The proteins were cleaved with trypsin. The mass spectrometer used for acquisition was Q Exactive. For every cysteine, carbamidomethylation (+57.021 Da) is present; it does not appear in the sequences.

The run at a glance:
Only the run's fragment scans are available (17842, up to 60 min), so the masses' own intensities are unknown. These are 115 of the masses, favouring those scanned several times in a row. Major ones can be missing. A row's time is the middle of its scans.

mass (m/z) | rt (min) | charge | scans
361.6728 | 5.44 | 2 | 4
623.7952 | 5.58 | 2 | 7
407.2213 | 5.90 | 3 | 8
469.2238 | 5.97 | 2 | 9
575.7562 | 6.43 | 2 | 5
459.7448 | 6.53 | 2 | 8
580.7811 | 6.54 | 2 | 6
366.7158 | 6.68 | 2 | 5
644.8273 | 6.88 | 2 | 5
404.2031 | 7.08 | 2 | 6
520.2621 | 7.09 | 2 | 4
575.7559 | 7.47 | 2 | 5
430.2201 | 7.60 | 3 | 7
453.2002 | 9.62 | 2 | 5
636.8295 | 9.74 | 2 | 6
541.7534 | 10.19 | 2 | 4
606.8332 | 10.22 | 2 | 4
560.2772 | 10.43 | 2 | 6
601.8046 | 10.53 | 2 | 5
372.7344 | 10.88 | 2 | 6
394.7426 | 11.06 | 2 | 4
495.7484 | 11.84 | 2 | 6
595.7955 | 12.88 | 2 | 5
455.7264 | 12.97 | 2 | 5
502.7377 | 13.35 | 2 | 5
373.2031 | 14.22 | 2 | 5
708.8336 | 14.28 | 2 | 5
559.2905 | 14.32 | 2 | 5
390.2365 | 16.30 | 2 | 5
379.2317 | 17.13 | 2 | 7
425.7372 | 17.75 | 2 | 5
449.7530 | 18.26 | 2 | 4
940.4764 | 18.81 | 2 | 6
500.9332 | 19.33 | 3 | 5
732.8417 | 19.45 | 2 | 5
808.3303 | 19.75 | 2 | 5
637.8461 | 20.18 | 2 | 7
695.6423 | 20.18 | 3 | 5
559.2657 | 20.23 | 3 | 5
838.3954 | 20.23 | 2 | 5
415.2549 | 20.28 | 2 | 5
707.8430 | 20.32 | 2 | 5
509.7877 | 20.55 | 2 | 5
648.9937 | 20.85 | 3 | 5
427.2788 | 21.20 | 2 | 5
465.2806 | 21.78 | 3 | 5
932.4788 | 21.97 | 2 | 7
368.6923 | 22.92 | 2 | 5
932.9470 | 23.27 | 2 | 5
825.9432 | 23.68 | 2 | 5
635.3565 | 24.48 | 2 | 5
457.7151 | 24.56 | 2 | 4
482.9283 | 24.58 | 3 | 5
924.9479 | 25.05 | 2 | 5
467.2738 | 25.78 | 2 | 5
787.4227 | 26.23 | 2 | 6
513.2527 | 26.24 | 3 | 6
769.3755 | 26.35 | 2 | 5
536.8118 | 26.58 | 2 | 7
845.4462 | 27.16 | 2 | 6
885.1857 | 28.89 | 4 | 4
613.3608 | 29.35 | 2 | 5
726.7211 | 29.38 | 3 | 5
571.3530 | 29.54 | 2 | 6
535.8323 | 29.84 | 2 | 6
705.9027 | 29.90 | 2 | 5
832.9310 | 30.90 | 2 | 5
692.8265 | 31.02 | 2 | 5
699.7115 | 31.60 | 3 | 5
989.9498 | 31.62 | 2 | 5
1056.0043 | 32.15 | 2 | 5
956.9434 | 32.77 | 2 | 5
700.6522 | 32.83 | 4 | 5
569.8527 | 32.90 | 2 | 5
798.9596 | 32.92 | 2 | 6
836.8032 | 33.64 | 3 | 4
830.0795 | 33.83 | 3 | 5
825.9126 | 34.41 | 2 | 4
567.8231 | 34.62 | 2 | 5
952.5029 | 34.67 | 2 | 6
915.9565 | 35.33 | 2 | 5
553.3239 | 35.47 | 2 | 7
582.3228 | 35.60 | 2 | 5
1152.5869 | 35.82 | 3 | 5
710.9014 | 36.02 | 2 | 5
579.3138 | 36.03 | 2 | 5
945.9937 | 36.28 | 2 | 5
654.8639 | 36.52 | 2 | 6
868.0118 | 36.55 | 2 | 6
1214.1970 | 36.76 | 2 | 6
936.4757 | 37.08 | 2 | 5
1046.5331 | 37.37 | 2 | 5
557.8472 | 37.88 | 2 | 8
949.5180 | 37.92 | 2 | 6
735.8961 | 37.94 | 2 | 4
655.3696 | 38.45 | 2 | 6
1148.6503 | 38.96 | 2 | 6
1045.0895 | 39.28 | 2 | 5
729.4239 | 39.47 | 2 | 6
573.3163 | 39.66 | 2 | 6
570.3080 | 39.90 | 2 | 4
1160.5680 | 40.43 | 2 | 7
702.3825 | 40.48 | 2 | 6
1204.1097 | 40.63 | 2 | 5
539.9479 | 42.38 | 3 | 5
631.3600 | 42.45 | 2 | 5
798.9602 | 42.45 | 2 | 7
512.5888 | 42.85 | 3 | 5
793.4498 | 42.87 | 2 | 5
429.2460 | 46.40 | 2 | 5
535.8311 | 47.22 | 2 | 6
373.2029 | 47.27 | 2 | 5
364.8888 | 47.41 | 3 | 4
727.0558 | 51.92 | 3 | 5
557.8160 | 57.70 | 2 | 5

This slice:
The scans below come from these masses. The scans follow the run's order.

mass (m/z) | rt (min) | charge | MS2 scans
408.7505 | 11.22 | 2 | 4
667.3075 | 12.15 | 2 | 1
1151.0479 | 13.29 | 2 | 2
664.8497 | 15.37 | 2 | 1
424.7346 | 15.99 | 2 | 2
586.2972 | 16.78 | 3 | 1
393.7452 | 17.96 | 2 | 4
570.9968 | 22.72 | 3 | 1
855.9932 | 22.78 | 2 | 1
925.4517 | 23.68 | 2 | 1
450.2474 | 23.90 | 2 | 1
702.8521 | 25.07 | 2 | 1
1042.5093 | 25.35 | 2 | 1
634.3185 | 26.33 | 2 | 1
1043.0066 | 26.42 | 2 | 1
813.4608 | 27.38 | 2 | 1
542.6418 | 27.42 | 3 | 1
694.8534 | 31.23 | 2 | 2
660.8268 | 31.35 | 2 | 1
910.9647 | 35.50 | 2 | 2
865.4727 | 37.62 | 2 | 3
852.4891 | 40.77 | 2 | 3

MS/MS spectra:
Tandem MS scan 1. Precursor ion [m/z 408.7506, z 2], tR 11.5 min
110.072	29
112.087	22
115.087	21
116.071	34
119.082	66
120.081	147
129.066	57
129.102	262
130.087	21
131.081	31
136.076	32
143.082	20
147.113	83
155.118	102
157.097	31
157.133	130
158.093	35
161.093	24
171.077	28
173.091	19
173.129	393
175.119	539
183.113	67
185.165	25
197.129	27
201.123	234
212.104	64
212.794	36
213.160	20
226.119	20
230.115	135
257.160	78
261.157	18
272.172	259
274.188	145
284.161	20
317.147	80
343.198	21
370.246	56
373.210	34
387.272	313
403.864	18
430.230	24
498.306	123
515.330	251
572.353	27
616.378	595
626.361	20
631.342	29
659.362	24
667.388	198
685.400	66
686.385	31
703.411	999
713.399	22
Candidates, best first:
* LSTQVIR 0.90
* LSTQIVR 0.10
The order of two neighbouring residues is in doubt.
Ions assigned (best match): immonium R-NH3 (112.09), y1-NH3 (158.09), a2 (173.13), y1 (175.12), b2-H2O (183.11), int(VI-CO) (185.17), b2 (201.12), int(TQ-H2O) (212.10), int(VI) (213.16), int(TQ) (230.12), b3-H2O (284.16), int(STQ) (317.15), y3-NH3 (370.25), y3 (387.27), b4 (430.23), y4-NH3 (498.31), y4 (515.33), y5 (616.38), y6-H2O (685.40), y6-NH3 (686.39), y6 (703.41)

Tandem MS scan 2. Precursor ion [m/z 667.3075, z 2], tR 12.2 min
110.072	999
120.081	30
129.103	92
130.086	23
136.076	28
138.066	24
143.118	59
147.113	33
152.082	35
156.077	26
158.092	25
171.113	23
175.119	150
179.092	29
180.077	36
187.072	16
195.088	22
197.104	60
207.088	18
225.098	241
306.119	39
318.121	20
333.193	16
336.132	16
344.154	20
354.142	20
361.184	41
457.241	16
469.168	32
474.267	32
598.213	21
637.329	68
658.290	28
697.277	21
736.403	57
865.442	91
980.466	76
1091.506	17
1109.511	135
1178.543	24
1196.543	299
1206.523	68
Candidates, best first:
* HSEDEVYLGQ(deam)R 0.98
Ions assigned: immonium H (110.07), immonium Y (136.08), int(LG-CO) (143.12), y1-NH3 (158.09), int(LG) (171.11), y1 (175.12), int(GQ(deam)) (187.07), a2 (197.10), b2-H2O (207.09), b2 (225.10), b3-H2O (336.13), y3-NH3 (344.15), b3 (354.14), y3 (361.18), y4-NH3 (457.24), b4 (469.17), y4 (474.27), b5 (598.21), y5 (637.33), b6 (697.28), y6 (736.40), y7 (865.44), y8 (980.47), y9-H2O (1091.51), y9 (1109.51), y10-H2O (1178.54), y10 (1196.54)

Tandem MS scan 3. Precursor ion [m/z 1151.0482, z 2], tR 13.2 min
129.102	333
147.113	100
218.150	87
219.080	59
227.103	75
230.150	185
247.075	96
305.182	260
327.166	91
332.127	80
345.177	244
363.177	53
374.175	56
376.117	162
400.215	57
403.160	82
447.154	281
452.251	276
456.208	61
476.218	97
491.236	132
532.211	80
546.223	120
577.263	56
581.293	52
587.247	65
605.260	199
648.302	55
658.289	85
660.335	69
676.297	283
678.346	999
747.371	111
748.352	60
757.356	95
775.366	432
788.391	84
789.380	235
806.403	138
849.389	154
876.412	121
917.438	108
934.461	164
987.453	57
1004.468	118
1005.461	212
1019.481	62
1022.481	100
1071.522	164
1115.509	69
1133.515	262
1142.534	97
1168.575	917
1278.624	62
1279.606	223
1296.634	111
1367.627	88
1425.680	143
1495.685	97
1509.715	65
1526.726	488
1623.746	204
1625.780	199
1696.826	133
Candidates, best first: no peptide assigned

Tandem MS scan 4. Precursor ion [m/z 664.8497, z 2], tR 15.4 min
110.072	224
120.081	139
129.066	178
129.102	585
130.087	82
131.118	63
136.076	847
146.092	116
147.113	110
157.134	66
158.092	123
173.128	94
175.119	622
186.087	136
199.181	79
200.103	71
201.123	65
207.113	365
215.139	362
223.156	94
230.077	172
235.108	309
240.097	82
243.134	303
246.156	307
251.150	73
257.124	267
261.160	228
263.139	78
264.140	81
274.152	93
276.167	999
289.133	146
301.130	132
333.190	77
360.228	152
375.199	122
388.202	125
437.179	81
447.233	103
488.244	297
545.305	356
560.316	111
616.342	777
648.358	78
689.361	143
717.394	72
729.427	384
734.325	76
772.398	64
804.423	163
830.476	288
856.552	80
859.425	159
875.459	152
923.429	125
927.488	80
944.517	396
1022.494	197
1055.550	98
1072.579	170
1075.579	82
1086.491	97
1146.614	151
Candidates, best first:
* AGQQNTIAGLEAR 0.99
Ions assigned: b2 (129.07), y1-NH3 (158.09), y1 (175.12), b3-NH3 (240.10), y2 (246.16), b3 (257.12), y3 (375.20), y5 (545.31), y6 (616.34), y7 (729.43), y8 (830.48), y9-NH3 (927.49), y9 (944.52), y10-NH3 (1055.55), y10 (1072.58)

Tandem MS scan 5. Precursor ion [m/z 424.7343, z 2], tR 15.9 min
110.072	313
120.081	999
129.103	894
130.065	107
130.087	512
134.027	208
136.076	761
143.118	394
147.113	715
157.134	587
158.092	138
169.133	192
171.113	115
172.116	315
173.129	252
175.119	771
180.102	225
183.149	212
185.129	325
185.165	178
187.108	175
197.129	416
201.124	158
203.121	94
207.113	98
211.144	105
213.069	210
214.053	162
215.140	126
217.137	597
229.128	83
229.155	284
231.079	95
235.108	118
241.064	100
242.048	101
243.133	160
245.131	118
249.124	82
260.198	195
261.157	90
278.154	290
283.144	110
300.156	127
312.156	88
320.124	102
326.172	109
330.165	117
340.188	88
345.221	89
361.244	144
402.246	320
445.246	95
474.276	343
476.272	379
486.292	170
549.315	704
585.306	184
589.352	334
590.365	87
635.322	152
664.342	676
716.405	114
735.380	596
Candidates, best first:
* IADFGVAR 0.95
Ions assigned: immonium F (120.08), a2 (157.13), y1-NH3 (158.09), y1 (175.12), b2 (185.13), y2-NH3 (229.13), b3 (300.16), int(DFG) (320.12), y3 (345.22), y4 (402.25), y5 (549.32), b6-H2O (585.31), y6 (664.34), y7 (735.38)

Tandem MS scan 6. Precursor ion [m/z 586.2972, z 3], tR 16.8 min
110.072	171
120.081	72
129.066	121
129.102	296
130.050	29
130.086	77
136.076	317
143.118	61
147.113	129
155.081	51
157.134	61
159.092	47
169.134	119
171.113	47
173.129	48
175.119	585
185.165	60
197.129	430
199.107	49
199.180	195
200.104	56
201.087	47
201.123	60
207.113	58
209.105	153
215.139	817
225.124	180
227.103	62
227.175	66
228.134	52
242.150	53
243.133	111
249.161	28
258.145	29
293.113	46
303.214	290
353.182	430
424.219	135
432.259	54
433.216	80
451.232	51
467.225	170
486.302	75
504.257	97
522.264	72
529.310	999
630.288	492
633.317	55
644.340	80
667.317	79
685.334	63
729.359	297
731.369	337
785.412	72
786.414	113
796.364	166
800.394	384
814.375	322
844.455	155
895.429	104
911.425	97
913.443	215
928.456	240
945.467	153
Candidates, best first:
* ELAHAYEVLSDPEKR 0.90
Ions assigned: immonium H (110.07), immonium Y (136.08), int(LS-CO) (173.13), y1 (175.12), int(PE-CO) (199.11), int(LS) (201.12), int(AH) (209.11), a2 (215.14), b2-H2O (225.12), int(PE) (227.10), b2 (243.13), int(EK) (258.15), int(YE) (293.11), y2 (303.21), y3 (432.26), b4-H2O (433.22), b4 (451.23), b5-H2O (504.26), b5 (522.26), y4 (529.31), y5 (644.34), b6-H2O (667.32), b6 (685.33), y6 (731.37), b7-H2O (796.36), b7 (814.38), y7 (844.46), b8-H2O (895.43), b8 (913.44)

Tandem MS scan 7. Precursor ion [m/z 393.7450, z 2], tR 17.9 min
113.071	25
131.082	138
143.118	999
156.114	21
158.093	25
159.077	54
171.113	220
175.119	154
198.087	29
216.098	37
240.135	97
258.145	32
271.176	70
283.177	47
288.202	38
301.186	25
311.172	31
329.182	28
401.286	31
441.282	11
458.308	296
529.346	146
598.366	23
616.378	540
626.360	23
Candidates, best first:
* GLSAGLLR 0.99
Ions assigned: int(SA-CO) (131.08), a2 (143.12), y1-NH3 (158.09), int(SA) (159.08), b2 (171.11), y1 (175.12), int(SAG-H2O) (198.09), int(SAG) (216.10), b3-H2O (240.14), b3 (258.15), y2-NH3 (271.18), y2 (288.20), a4 (301.19), b4-H2O (311.17), b4 (329.18), y3 (401.29), y4-NH3 (441.28), y4 (458.31), y5 (529.35), y6-H2O (598.37), y6 (616.38)

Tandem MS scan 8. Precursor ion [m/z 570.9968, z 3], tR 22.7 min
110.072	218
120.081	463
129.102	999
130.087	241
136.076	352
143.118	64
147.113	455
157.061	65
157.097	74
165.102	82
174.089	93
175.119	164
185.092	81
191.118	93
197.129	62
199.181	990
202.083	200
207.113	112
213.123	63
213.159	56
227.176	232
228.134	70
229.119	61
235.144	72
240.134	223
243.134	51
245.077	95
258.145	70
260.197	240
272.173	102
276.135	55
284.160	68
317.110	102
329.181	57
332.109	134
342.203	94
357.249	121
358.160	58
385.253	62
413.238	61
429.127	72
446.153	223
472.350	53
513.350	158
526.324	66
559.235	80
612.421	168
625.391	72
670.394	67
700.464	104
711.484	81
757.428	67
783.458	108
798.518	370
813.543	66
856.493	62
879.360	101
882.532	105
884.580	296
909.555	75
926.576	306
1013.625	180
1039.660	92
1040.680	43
Candidates, best first:
* IINSDEIQSVVRPIK 0.99
Ions assigned: y1-H2O (129.10), y1-NH3 (130.09), y1 (147.11), a2 (199.18), b2 (227.18), y2 (260.20), int(NSD) (317.11), int(IQS) (329.18), int(SDE) (332.11), y3 (357.25), int(DEI) (358.16), int(NSDE) (446.15), y4 (513.35), y5 (612.42), y6 (711.48), y7 (798.52), y8-NH3 (909.56), y8 (926.58), y9 (1039.66)

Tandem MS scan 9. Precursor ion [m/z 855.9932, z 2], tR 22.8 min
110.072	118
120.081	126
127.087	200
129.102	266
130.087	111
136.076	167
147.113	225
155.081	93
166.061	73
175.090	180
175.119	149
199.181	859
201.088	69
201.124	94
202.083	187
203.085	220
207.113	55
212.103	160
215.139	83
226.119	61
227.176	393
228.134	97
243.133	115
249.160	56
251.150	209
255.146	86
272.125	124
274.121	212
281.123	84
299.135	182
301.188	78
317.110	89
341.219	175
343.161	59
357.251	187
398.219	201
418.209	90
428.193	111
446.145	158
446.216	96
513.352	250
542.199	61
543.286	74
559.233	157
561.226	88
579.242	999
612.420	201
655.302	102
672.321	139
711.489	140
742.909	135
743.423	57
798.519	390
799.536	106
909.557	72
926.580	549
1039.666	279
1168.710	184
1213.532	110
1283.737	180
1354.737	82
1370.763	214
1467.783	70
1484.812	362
Same neutral mass as scan 8, at another charge and at about the same time. Shared peaks include that scan's y1, y3, y4, y5, y6, y7, y8 and y9.
Candidates, best first:
* IINSDEIQSVVRPIK 0.99
Ions assigned: y1-H2O (129.10), y1-NH3 (130.09), y1 (147.11), a2 (199.18), int(NS) (202.08), int(EI-CO) (215.14), b2 (227.18), int(IN) (228.13), int(EI) (243.13), int(NSD) (317.11), b3 (341.22), y3 (357.25), y4 (513.35), y5 (612.42), b6-NH3 (655.30), b6 (672.32), y6 (711.49), y13 2+ (742.91), y7 (798.52), y8-NH3 (909.56), y8 (926.58), y9 (1039.67), y10 (1168.71), y11 (1283.74), b12 (1354.74), y12 (1370.76), y13-NH3 (1467.78), y13 (1484.81)

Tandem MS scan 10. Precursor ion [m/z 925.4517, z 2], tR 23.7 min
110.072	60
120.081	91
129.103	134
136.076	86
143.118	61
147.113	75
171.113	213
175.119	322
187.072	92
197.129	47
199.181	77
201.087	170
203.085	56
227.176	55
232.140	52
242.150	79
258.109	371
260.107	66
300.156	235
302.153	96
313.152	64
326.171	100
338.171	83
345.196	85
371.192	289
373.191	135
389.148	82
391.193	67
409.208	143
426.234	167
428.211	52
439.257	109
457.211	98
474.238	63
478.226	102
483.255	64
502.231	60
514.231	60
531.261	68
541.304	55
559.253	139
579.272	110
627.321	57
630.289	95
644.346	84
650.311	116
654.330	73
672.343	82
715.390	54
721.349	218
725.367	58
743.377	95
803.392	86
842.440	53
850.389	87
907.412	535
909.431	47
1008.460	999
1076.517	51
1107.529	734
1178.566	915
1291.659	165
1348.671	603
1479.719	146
Candidates, best first: not identified

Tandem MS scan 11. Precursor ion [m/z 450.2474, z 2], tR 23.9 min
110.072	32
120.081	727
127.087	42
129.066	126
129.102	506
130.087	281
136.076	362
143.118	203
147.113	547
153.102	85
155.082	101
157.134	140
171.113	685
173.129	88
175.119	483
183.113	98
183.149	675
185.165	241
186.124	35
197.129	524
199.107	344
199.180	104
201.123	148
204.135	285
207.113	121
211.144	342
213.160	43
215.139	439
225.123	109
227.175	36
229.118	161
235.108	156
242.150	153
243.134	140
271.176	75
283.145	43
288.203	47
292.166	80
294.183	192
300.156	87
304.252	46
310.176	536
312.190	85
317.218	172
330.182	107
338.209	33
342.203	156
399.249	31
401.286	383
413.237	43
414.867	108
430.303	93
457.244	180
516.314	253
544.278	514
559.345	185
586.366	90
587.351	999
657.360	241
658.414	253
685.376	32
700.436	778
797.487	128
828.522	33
Candidates, best first:
* ELLSFYK 0.30
* EILSFYK 0.30
* EIISFYK 0.30
* something else 0.10
The sequence fits with Ile and with Leu.
Ions assigned (best match): immonium F (120.08), y1-H2O (129.10), y1-NH3 (130.09), immonium Y (136.08), y1 (147.11), a2 (215.14), b2-H2O (225.12), b2 (243.13), y2-H2O (292.17), y2 (310.18), b3-H2O (338.21), y3 (457.24), y4 (544.28), y5 (657.36)

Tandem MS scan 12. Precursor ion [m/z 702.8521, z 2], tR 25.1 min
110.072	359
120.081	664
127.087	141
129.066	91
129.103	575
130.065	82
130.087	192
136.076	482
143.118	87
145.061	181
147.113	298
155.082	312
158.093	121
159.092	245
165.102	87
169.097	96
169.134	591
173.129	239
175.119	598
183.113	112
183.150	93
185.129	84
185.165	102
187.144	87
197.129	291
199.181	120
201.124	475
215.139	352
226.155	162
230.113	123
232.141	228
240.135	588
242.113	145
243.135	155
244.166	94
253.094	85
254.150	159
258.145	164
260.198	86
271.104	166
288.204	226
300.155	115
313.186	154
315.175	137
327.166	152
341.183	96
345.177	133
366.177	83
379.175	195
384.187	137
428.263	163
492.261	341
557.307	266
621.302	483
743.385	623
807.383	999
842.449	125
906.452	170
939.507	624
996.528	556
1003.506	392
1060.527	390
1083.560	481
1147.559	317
Candidates, best first:
* GSLSGPVWEIM(ox)GR 0.99
Ions assigned: b2 (145.06), y1-NH3 (158.09), immonium W (159.09), y1 (175.12), y2 (232.14), b3-H2O (240.14), int(SGP) (242.11), int(GPV) (254.15), b3 (258.15), y3-CH4SO (315.18), b4-H2O (327.17), int(SGPV) (341.18), b4 (345.18), y3 (379.18), b5-H2O (384.19), y4-CH4SO (428.26), y4 (492.26), y5-CH4SO (557.31), y5 (621.30), y6-CH4SO (743.39), y6 (807.38), y7-CH4SO (842.45), y7 (906.45), y8-CH4SO (939.51), y9-CH4SO (996.53), y8 (1003.51), y9 (1060.53), y10-CH4SO (1083.56), y10 (1147.56)

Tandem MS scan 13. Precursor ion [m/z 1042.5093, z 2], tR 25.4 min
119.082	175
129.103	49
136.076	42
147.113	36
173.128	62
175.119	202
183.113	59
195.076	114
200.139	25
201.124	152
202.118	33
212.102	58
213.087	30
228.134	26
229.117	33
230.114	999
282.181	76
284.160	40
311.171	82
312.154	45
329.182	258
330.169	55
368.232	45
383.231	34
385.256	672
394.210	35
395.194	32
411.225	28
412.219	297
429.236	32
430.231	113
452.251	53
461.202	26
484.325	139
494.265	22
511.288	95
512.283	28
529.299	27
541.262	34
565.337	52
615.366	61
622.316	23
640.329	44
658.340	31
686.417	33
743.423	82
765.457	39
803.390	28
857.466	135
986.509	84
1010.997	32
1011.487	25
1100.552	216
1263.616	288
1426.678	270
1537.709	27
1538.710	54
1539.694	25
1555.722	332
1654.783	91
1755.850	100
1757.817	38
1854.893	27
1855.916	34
Candidates, best first:
* TQVTVEYFNENGAM(ox)VPIR 0.99
Ions assigned: immonium Y (136.08), int(VT-CO) (173.13), y1 (175.12), int(VT-H2O) (183.11), int(QV-CO) (200.14), int(VT) (201.12), a2 (202.12), b2-H2O (212.10), b2-NH3 (213.09), int(QV) (228.13), int(VE) (229.12), b2 (230.11), b3-H2O (311.17), b3-NH3 (312.15), b3 (329.18), y3-NH3 (368.23), y3 (385.26), b4-H2O (412.22), int(VTVE) (429.24), b4 (430.23), y4 (484.33), b5-H2O (511.29), b5 (529.30), b6-H2O (640.33), b6 (658.34), b7-H2O (803.39), y11 (1263.62), y12 (1426.68), y13-H2O (1537.71), y13 (1555.72), y14 (1654.78), y15 (1755.85), y16 (1854.89)

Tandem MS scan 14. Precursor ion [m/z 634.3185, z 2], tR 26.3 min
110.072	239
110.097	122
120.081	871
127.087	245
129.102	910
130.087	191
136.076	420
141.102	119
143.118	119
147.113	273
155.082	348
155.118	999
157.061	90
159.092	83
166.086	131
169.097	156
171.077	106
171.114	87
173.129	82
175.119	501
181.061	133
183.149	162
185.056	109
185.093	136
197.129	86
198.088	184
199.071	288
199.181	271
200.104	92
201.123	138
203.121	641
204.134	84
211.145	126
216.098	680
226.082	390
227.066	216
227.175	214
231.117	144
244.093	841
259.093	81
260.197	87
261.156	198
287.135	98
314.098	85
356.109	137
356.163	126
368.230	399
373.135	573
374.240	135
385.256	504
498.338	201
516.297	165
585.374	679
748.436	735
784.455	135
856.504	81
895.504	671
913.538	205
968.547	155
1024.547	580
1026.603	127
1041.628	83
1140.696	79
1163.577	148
Candidates, best first:
* NEEFYSLPLR 0.99
Ions assigned: immonium F (120.08), immonium Y (136.08), int(SL-CO) (173.13), y1 (175.12), int(LP-CO) (183.15), int(SL) (201.12), int(LP) (211.15), a2 (216.10), b2-H2O (226.08), b2-NH3 (227.07), b2 (244.09), int(EE) (259.09), b3-NH3 (356.11), y3-NH3 (368.23), b3 (373.14), y3 (385.26), y4 (498.34), y5 (585.37), y6 (748.44), y7 (895.50), y8 (1024.55)

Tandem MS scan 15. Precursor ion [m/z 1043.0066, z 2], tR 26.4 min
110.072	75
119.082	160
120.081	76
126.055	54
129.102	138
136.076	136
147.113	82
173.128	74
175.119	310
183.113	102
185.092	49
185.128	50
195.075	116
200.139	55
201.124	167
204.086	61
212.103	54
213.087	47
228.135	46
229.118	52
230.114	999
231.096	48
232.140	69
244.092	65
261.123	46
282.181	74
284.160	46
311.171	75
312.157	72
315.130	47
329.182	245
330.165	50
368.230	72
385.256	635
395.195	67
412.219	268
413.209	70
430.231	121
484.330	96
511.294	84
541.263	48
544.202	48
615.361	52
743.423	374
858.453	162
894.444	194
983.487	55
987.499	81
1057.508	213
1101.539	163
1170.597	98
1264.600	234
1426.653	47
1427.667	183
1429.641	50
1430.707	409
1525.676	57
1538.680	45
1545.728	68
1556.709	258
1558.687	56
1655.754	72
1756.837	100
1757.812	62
Relative to scan 13, the neutral mass is about 0.99 Da heavier. Shared peaks include that scan's b2, b3, b4, y1, y3 and y4. Shifted by that mass: that scan's y11 to 1264.60, y12 to 1427.67, y13 to 1556.71, y15 to 1756.84.
Candidates, best first:
* TQVTVEYFNEN(deam)GAM(ox)VPIR 0.75
* TQVTVEYFN(deam)ENGAM(ox)VPIR 0.20
These differ only in where the modification sits.
Ions assigned (best match): immonium F (120.08), immonium Y (136.08), int(VT-CO) (173.13), y1 (175.12), int(VT-H2O) (183.11), int(QV-CO) (200.14), int(VT) (201.12), b2-H2O (212.10), b2-NH3 (213.09), int(QV) (228.14), int(VE) (229.12), b2 (230.11), int(NE) (244.09), b3-H2O (311.17), b3-NH3 (312.16), b3 (329.18), int(TVE) (330.17), y3-NH3 (368.23), y3 (385.26), b4-H2O (412.22), b4 (430.23), y4 (484.33), b5-H2O (511.29), y11 (1264.60), y12 (1427.67), y13 (1556.71), y15 (1756.84)

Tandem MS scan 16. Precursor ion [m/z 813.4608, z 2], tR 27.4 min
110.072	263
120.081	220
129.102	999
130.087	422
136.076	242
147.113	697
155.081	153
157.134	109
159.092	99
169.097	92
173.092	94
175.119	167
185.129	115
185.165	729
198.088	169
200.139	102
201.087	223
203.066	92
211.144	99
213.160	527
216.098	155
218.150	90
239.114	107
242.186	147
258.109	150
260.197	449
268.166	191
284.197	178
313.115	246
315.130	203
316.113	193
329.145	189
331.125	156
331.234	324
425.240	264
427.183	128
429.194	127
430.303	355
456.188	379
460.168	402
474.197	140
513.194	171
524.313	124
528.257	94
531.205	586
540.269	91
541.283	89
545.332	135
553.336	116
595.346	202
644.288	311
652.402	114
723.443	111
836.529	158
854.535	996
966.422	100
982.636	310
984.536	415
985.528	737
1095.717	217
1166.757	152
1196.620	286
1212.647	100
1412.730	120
Candidates, best first:
* DSQEALKPLVDVALK 0.99
Ions assigned: y1-H2O (129.10), y1-NH3 (130.09), y1 (147.11), int(AL-CO) (157.13), int(EA-CO) (173.09), int(AL) (185.13), int(LV-CO) (185.17), int(SQ-H2O) (198.09), int(EA) (201.09), b2 (203.07), int(PL) (211.14), int(LV) (213.16), int(SQ) (216.10), y2-H2O (242.19), int(QE) (258.11), y2 (260.20), int(VAL) (284.20), b3-H2O (313.12), int(QEA) (329.15), b3 (331.13), y3 (331.23), int(PLVD) (425.24), y4 (430.30), b4 (460.17), b5-H2O (513.19), b5 (531.21), y5 (545.33), int(PLVDVA) (595.35), b6 (644.29), y8-H2O (836.53), y8 (854.54), y9 (982.64), y10 (1095.72), y11 (1166.76), b11 (1196.62)

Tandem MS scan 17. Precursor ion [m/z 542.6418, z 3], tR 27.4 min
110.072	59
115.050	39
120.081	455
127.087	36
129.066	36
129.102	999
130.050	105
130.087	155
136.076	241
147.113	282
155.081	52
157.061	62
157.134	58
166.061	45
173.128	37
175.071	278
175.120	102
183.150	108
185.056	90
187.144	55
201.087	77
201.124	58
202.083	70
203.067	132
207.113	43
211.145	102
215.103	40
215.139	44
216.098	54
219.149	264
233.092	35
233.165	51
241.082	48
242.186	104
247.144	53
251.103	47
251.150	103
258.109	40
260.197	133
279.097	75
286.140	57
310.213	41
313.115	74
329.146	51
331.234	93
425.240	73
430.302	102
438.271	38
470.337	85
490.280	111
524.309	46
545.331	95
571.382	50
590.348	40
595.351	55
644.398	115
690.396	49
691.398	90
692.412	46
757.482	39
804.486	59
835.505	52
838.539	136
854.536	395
The same neutral mass as scan 16, at another charge and at about the same time. Recurring here: that scan's b2, y1, y2, y3, y4, y5 and y8.
Candidates, best first:
* DSQEALKPLVDVALK 0.99
Ions assigned: y1-H2O (129.10), y1-NH3 (130.09), y1 (147.11), a2 (175.07), b2-H2O (185.06), b2 (203.07), y2-H2O (242.19), y2 (260.20), int(DVA) (286.14), int(PLV) (310.21), b3-H2O (313.12), int(QEA) (329.15), y3 (331.23), int(PLVD) (425.24), y4 (430.30), int(PLVDV) (524.31), y5 (545.33), y6 (644.40), y7 (757.48), y8 (854.54)

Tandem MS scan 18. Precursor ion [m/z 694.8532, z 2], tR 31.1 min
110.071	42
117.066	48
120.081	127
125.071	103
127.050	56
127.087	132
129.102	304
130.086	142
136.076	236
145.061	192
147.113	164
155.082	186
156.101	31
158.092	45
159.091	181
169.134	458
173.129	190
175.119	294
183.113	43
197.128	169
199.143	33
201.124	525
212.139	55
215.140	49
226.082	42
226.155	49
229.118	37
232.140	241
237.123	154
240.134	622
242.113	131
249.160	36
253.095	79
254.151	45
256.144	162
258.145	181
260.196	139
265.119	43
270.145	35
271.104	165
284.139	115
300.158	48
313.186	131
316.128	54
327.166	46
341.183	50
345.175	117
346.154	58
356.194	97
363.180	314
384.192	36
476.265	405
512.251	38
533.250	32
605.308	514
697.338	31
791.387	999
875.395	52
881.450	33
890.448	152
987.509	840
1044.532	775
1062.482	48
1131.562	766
Relative to scan 12, this peptide measures about 16.00 Da lighter. Shared peaks include scan 12's b2, b3, b4, y1 and y2. Moved by the same mass: scan 12's y3 to 363.18, y4 to 476.27, y5 to 605.31, y6 to 791.39, y7 to 890.45.
Candidates, best first:
* GSLSGPVWEIMGR 0.99
Ions assigned: a2 (117.07), b2-H2O (127.05), int(GP-CO) (127.09), b2 (145.06), int(GP) (155.08), y1-NH3 (158.09), immonium W (159.09), int(PV-CO) (169.13), int(SL-CO) (173.13), y1 (175.12), int(SL-H2O) (183.11), int(PV) (197.13), int(SL) (201.12), y2 (232.14), b3-H2O (240.13), int(SGP) (242.11), int(GPV) (254.15), b3 (258.15), int(WE) (316.13), b4-H2O (327.17), int(SGPV) (341.18), b4 (345.18), y3-NH3 (346.15), y3 (363.18), b5-H2O (384.19), y4 (476.27), int(PVWE) (512.25), y5 (605.31), y6 (791.39), y7 (890.45), y8 (987.51), y9 (1044.53), y10 (1131.56)

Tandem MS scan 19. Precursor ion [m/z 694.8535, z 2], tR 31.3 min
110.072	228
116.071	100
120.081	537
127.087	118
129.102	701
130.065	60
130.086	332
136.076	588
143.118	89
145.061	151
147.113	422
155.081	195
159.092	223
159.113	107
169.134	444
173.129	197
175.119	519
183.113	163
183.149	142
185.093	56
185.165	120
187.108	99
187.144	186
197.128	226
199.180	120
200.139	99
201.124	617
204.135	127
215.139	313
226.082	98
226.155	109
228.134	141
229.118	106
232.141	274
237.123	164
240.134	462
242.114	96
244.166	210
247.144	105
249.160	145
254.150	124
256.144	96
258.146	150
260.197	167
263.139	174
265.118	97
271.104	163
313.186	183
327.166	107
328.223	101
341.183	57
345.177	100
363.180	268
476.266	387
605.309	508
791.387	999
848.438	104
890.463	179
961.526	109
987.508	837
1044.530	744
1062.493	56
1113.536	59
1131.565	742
Same precursor as scan 18 and at about the same time. The peaks in common include scan 18's y3, y4, y5, y6, y7, y8, y9 and y10.
Candidates, best first:
* GSLSGPVWEIMGR 0.99
Ions assigned: int(GP-CO) (127.09), b2 (145.06), int(GP) (155.08), immonium W (159.09), int(PV-CO) (169.13), int(SL-CO) (173.13), y1 (175.12), int(SL-H2O) (183.11), int(PV) (197.13), int(SL) (201.12), y2 (232.14), b3-H2O (240.13), int(SGP) (242.11), int(GPV) (254.15), b3 (258.15), b4-H2O (327.17), int(SGPV) (341.18), b4 (345.18), y3 (363.18), y4 (476.27), y5 (605.31), y6 (791.39), y7 (890.46), y8 (987.51), y9 (1044.53), y10 (1131.57)

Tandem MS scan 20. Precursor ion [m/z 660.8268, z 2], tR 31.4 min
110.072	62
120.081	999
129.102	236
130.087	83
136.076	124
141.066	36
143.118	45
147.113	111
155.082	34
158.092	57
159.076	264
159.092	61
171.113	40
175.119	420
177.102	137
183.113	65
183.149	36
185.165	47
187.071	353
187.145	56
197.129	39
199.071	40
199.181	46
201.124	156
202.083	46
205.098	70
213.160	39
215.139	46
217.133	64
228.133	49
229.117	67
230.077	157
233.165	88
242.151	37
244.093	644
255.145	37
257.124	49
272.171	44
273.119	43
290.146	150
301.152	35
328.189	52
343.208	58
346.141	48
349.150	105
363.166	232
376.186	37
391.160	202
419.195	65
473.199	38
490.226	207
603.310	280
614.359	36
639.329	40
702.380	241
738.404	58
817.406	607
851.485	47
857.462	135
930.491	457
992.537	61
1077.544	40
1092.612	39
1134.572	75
Candidates, best first:
* DAGFVEVIAEN(deam)R 0.99
Ions assigned: immonium F (120.08), y1-NH3 (158.09), a2 (159.08), y1 (175.12), int(GF-CO) (177.10), int(VI-CO) (185.17), b2 (187.07), int(VE-CO) (201.12), int(GF) (205.10), int(VI) (213.16), int(VE) (229.12), b3 (244.09), y2-NH3 (273.12), y2 (290.15), int(VEV) (328.19), a4 (363.17), int(FVE) (376.19), b4 (391.16), y4-NH3 (473.20), b5 (490.23), y5 (603.31), y6 (702.38), y8 (930.49), y10 (1134.57)

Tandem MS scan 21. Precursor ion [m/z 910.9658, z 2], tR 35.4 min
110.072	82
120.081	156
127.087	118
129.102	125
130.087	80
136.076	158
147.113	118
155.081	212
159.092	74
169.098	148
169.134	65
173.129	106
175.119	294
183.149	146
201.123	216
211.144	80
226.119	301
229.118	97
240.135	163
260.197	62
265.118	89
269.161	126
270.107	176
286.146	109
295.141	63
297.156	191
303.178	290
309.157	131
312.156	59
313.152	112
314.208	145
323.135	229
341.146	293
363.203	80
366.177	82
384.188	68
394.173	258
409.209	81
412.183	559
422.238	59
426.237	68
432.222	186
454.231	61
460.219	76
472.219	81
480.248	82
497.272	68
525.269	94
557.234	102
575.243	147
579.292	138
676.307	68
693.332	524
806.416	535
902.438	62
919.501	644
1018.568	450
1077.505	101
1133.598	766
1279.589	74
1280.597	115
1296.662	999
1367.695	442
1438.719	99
Candidates, best first:
* IDGPAAYDVLINFEQR 0.99
Ions assigned: immonium F (120.08), int(GP-CO) (127.09), immonium Y (136.08), int(GP) (155.08), int(PA) (169.10), y1 (175.12), a2 (201.12), int(GPA) (226.12), b2 (229.12), int(PAA) (240.14), int(DGP) (270.11), int(GPAA) (297.16), y2 (303.18), int(DGPA) (341.15), a5 (426.24), y3 (432.22), b5 (454.23), a6 (497.27), b6 (525.27), y4 (579.29), y5-NH3 (676.31), y5 (693.33), y6 (806.42), y7 (919.50), y8 (1018.57), y9 (1133.60), y10 (1296.66), y11 (1367.70)

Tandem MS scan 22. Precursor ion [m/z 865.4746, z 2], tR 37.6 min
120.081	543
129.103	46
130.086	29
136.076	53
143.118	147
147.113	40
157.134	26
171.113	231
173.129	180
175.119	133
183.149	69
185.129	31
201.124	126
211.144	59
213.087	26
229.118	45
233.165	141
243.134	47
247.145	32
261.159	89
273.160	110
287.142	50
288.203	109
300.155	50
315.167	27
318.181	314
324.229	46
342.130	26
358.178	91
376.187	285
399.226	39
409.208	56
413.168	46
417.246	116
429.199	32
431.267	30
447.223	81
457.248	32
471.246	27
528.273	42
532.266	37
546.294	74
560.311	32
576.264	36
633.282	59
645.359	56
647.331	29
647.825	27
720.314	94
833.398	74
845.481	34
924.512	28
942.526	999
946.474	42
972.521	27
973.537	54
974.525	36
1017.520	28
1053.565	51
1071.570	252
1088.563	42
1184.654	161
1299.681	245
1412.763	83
Candidates, best first:
* AVFIDLEPTVIDEIR 0.99
Ions assigned: immonium F (120.08), a2 (143.12), b2 (171.11), int(TV-CO) (173.13), y1 (175.12), int(TV) (201.12), int(ID) (229.12), int(FI-CO) (233.17), int(LE) (243.13), int(VF) (247.15), int(FI) (261.16), y2 (288.20), b3 (318.18), int(FID) (376.19), y3 (417.25), b4 (431.27), int(IDLE) (471.25), b5 (546.29), y5 (645.36), y7 (845.48), y8-H2O (924.51), y8 (942.53), y9-H2O (1053.57), y9 (1071.57), y10 (1184.65), y11 (1299.68), y12 (1412.76)

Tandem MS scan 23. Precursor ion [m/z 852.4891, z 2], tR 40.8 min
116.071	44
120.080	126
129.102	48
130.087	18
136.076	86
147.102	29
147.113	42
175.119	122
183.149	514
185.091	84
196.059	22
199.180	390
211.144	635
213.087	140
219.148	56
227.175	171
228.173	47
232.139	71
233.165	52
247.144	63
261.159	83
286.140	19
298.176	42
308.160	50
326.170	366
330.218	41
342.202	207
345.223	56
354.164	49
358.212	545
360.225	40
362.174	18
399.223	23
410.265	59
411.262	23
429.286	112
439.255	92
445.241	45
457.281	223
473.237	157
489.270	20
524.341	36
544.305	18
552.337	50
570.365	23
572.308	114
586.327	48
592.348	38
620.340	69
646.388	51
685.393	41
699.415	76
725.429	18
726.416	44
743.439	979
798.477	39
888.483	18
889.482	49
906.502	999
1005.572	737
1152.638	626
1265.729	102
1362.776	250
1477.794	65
Candidates, best first:
* LLDPLFVYPSTILGR 0.99
Ions assigned: immonium F (120.08), immonium Y (136.08), y1 (175.12), int(PL-CO) (183.15), int(PS) (185.09), a2 (199.18), int(PL) (211.14), int(DP) (213.09), int(FV-CO) (219.15), b2 (227.18), y2 (232.14), int(LF-CO) (233.17), int(FV) (247.14), int(LF) (261.16), int(PST) (286.14), int(LDP) (326.17), b3 (342.20), y3 (345.22), int(PLF) (358.21), int(LFV) (360.23), int(PSTI) (399.22), a4 (411.26), b4 (439.26), y8-NH3 2+ (445.24), int(PLFV) (457.28), int(DPLF) (473.24), a5 (524.34), b5 (552.34), int(PLFVY) (620.34), y6 (646.39), y7-H2O (725.43), y7-NH3 (726.42), y7 (743.44), b7 (798.48), y8-H2O (888.48), y8-NH3 (889.48), y8 (906.50), y9 (1005.57), y10 (1152.64), y11 (1265.73), y12 (1362.78), y13 (1477.79)

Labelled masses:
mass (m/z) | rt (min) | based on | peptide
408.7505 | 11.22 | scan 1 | LSTQVIR
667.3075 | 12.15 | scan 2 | HSEDEVYLGQ(deam)R
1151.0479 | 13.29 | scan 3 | unknown
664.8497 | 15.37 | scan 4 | AGQQNTIAGLEAR
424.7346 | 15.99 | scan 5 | IADFGVAR
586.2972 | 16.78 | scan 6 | ELAHAYEVLSDPEKR
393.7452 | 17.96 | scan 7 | GLSAGLLR
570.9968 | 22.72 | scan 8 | IINSDEIQSVVRPIK
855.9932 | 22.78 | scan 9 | IINSDEIQSVVRPIK
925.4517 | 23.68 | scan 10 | unknown
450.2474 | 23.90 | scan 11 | ELLSFYK (I or L uncertain)
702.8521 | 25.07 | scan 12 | GSLSGPVWEIM(ox)GR
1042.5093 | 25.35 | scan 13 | TQVTVEYFNENGAM(ox)VPIR
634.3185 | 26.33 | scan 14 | NEEFYSLPLR
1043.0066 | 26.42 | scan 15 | TQVTVEYFNEN(deam)GAM(ox)VPIR (site uncertain)
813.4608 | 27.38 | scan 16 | DSQEALKPLVDVALK
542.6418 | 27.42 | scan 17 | DSQEALKPLVDVALK
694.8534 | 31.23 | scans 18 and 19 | GSLSGPVWEIMGR
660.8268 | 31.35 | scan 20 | DAGFVEVIAEN(deam)R
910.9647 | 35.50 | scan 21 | IDGPAAYDVLINFEQR
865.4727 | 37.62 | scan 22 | AVFIDLEPTVIDEIR
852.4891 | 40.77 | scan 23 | LLDPLFVYPSTILGR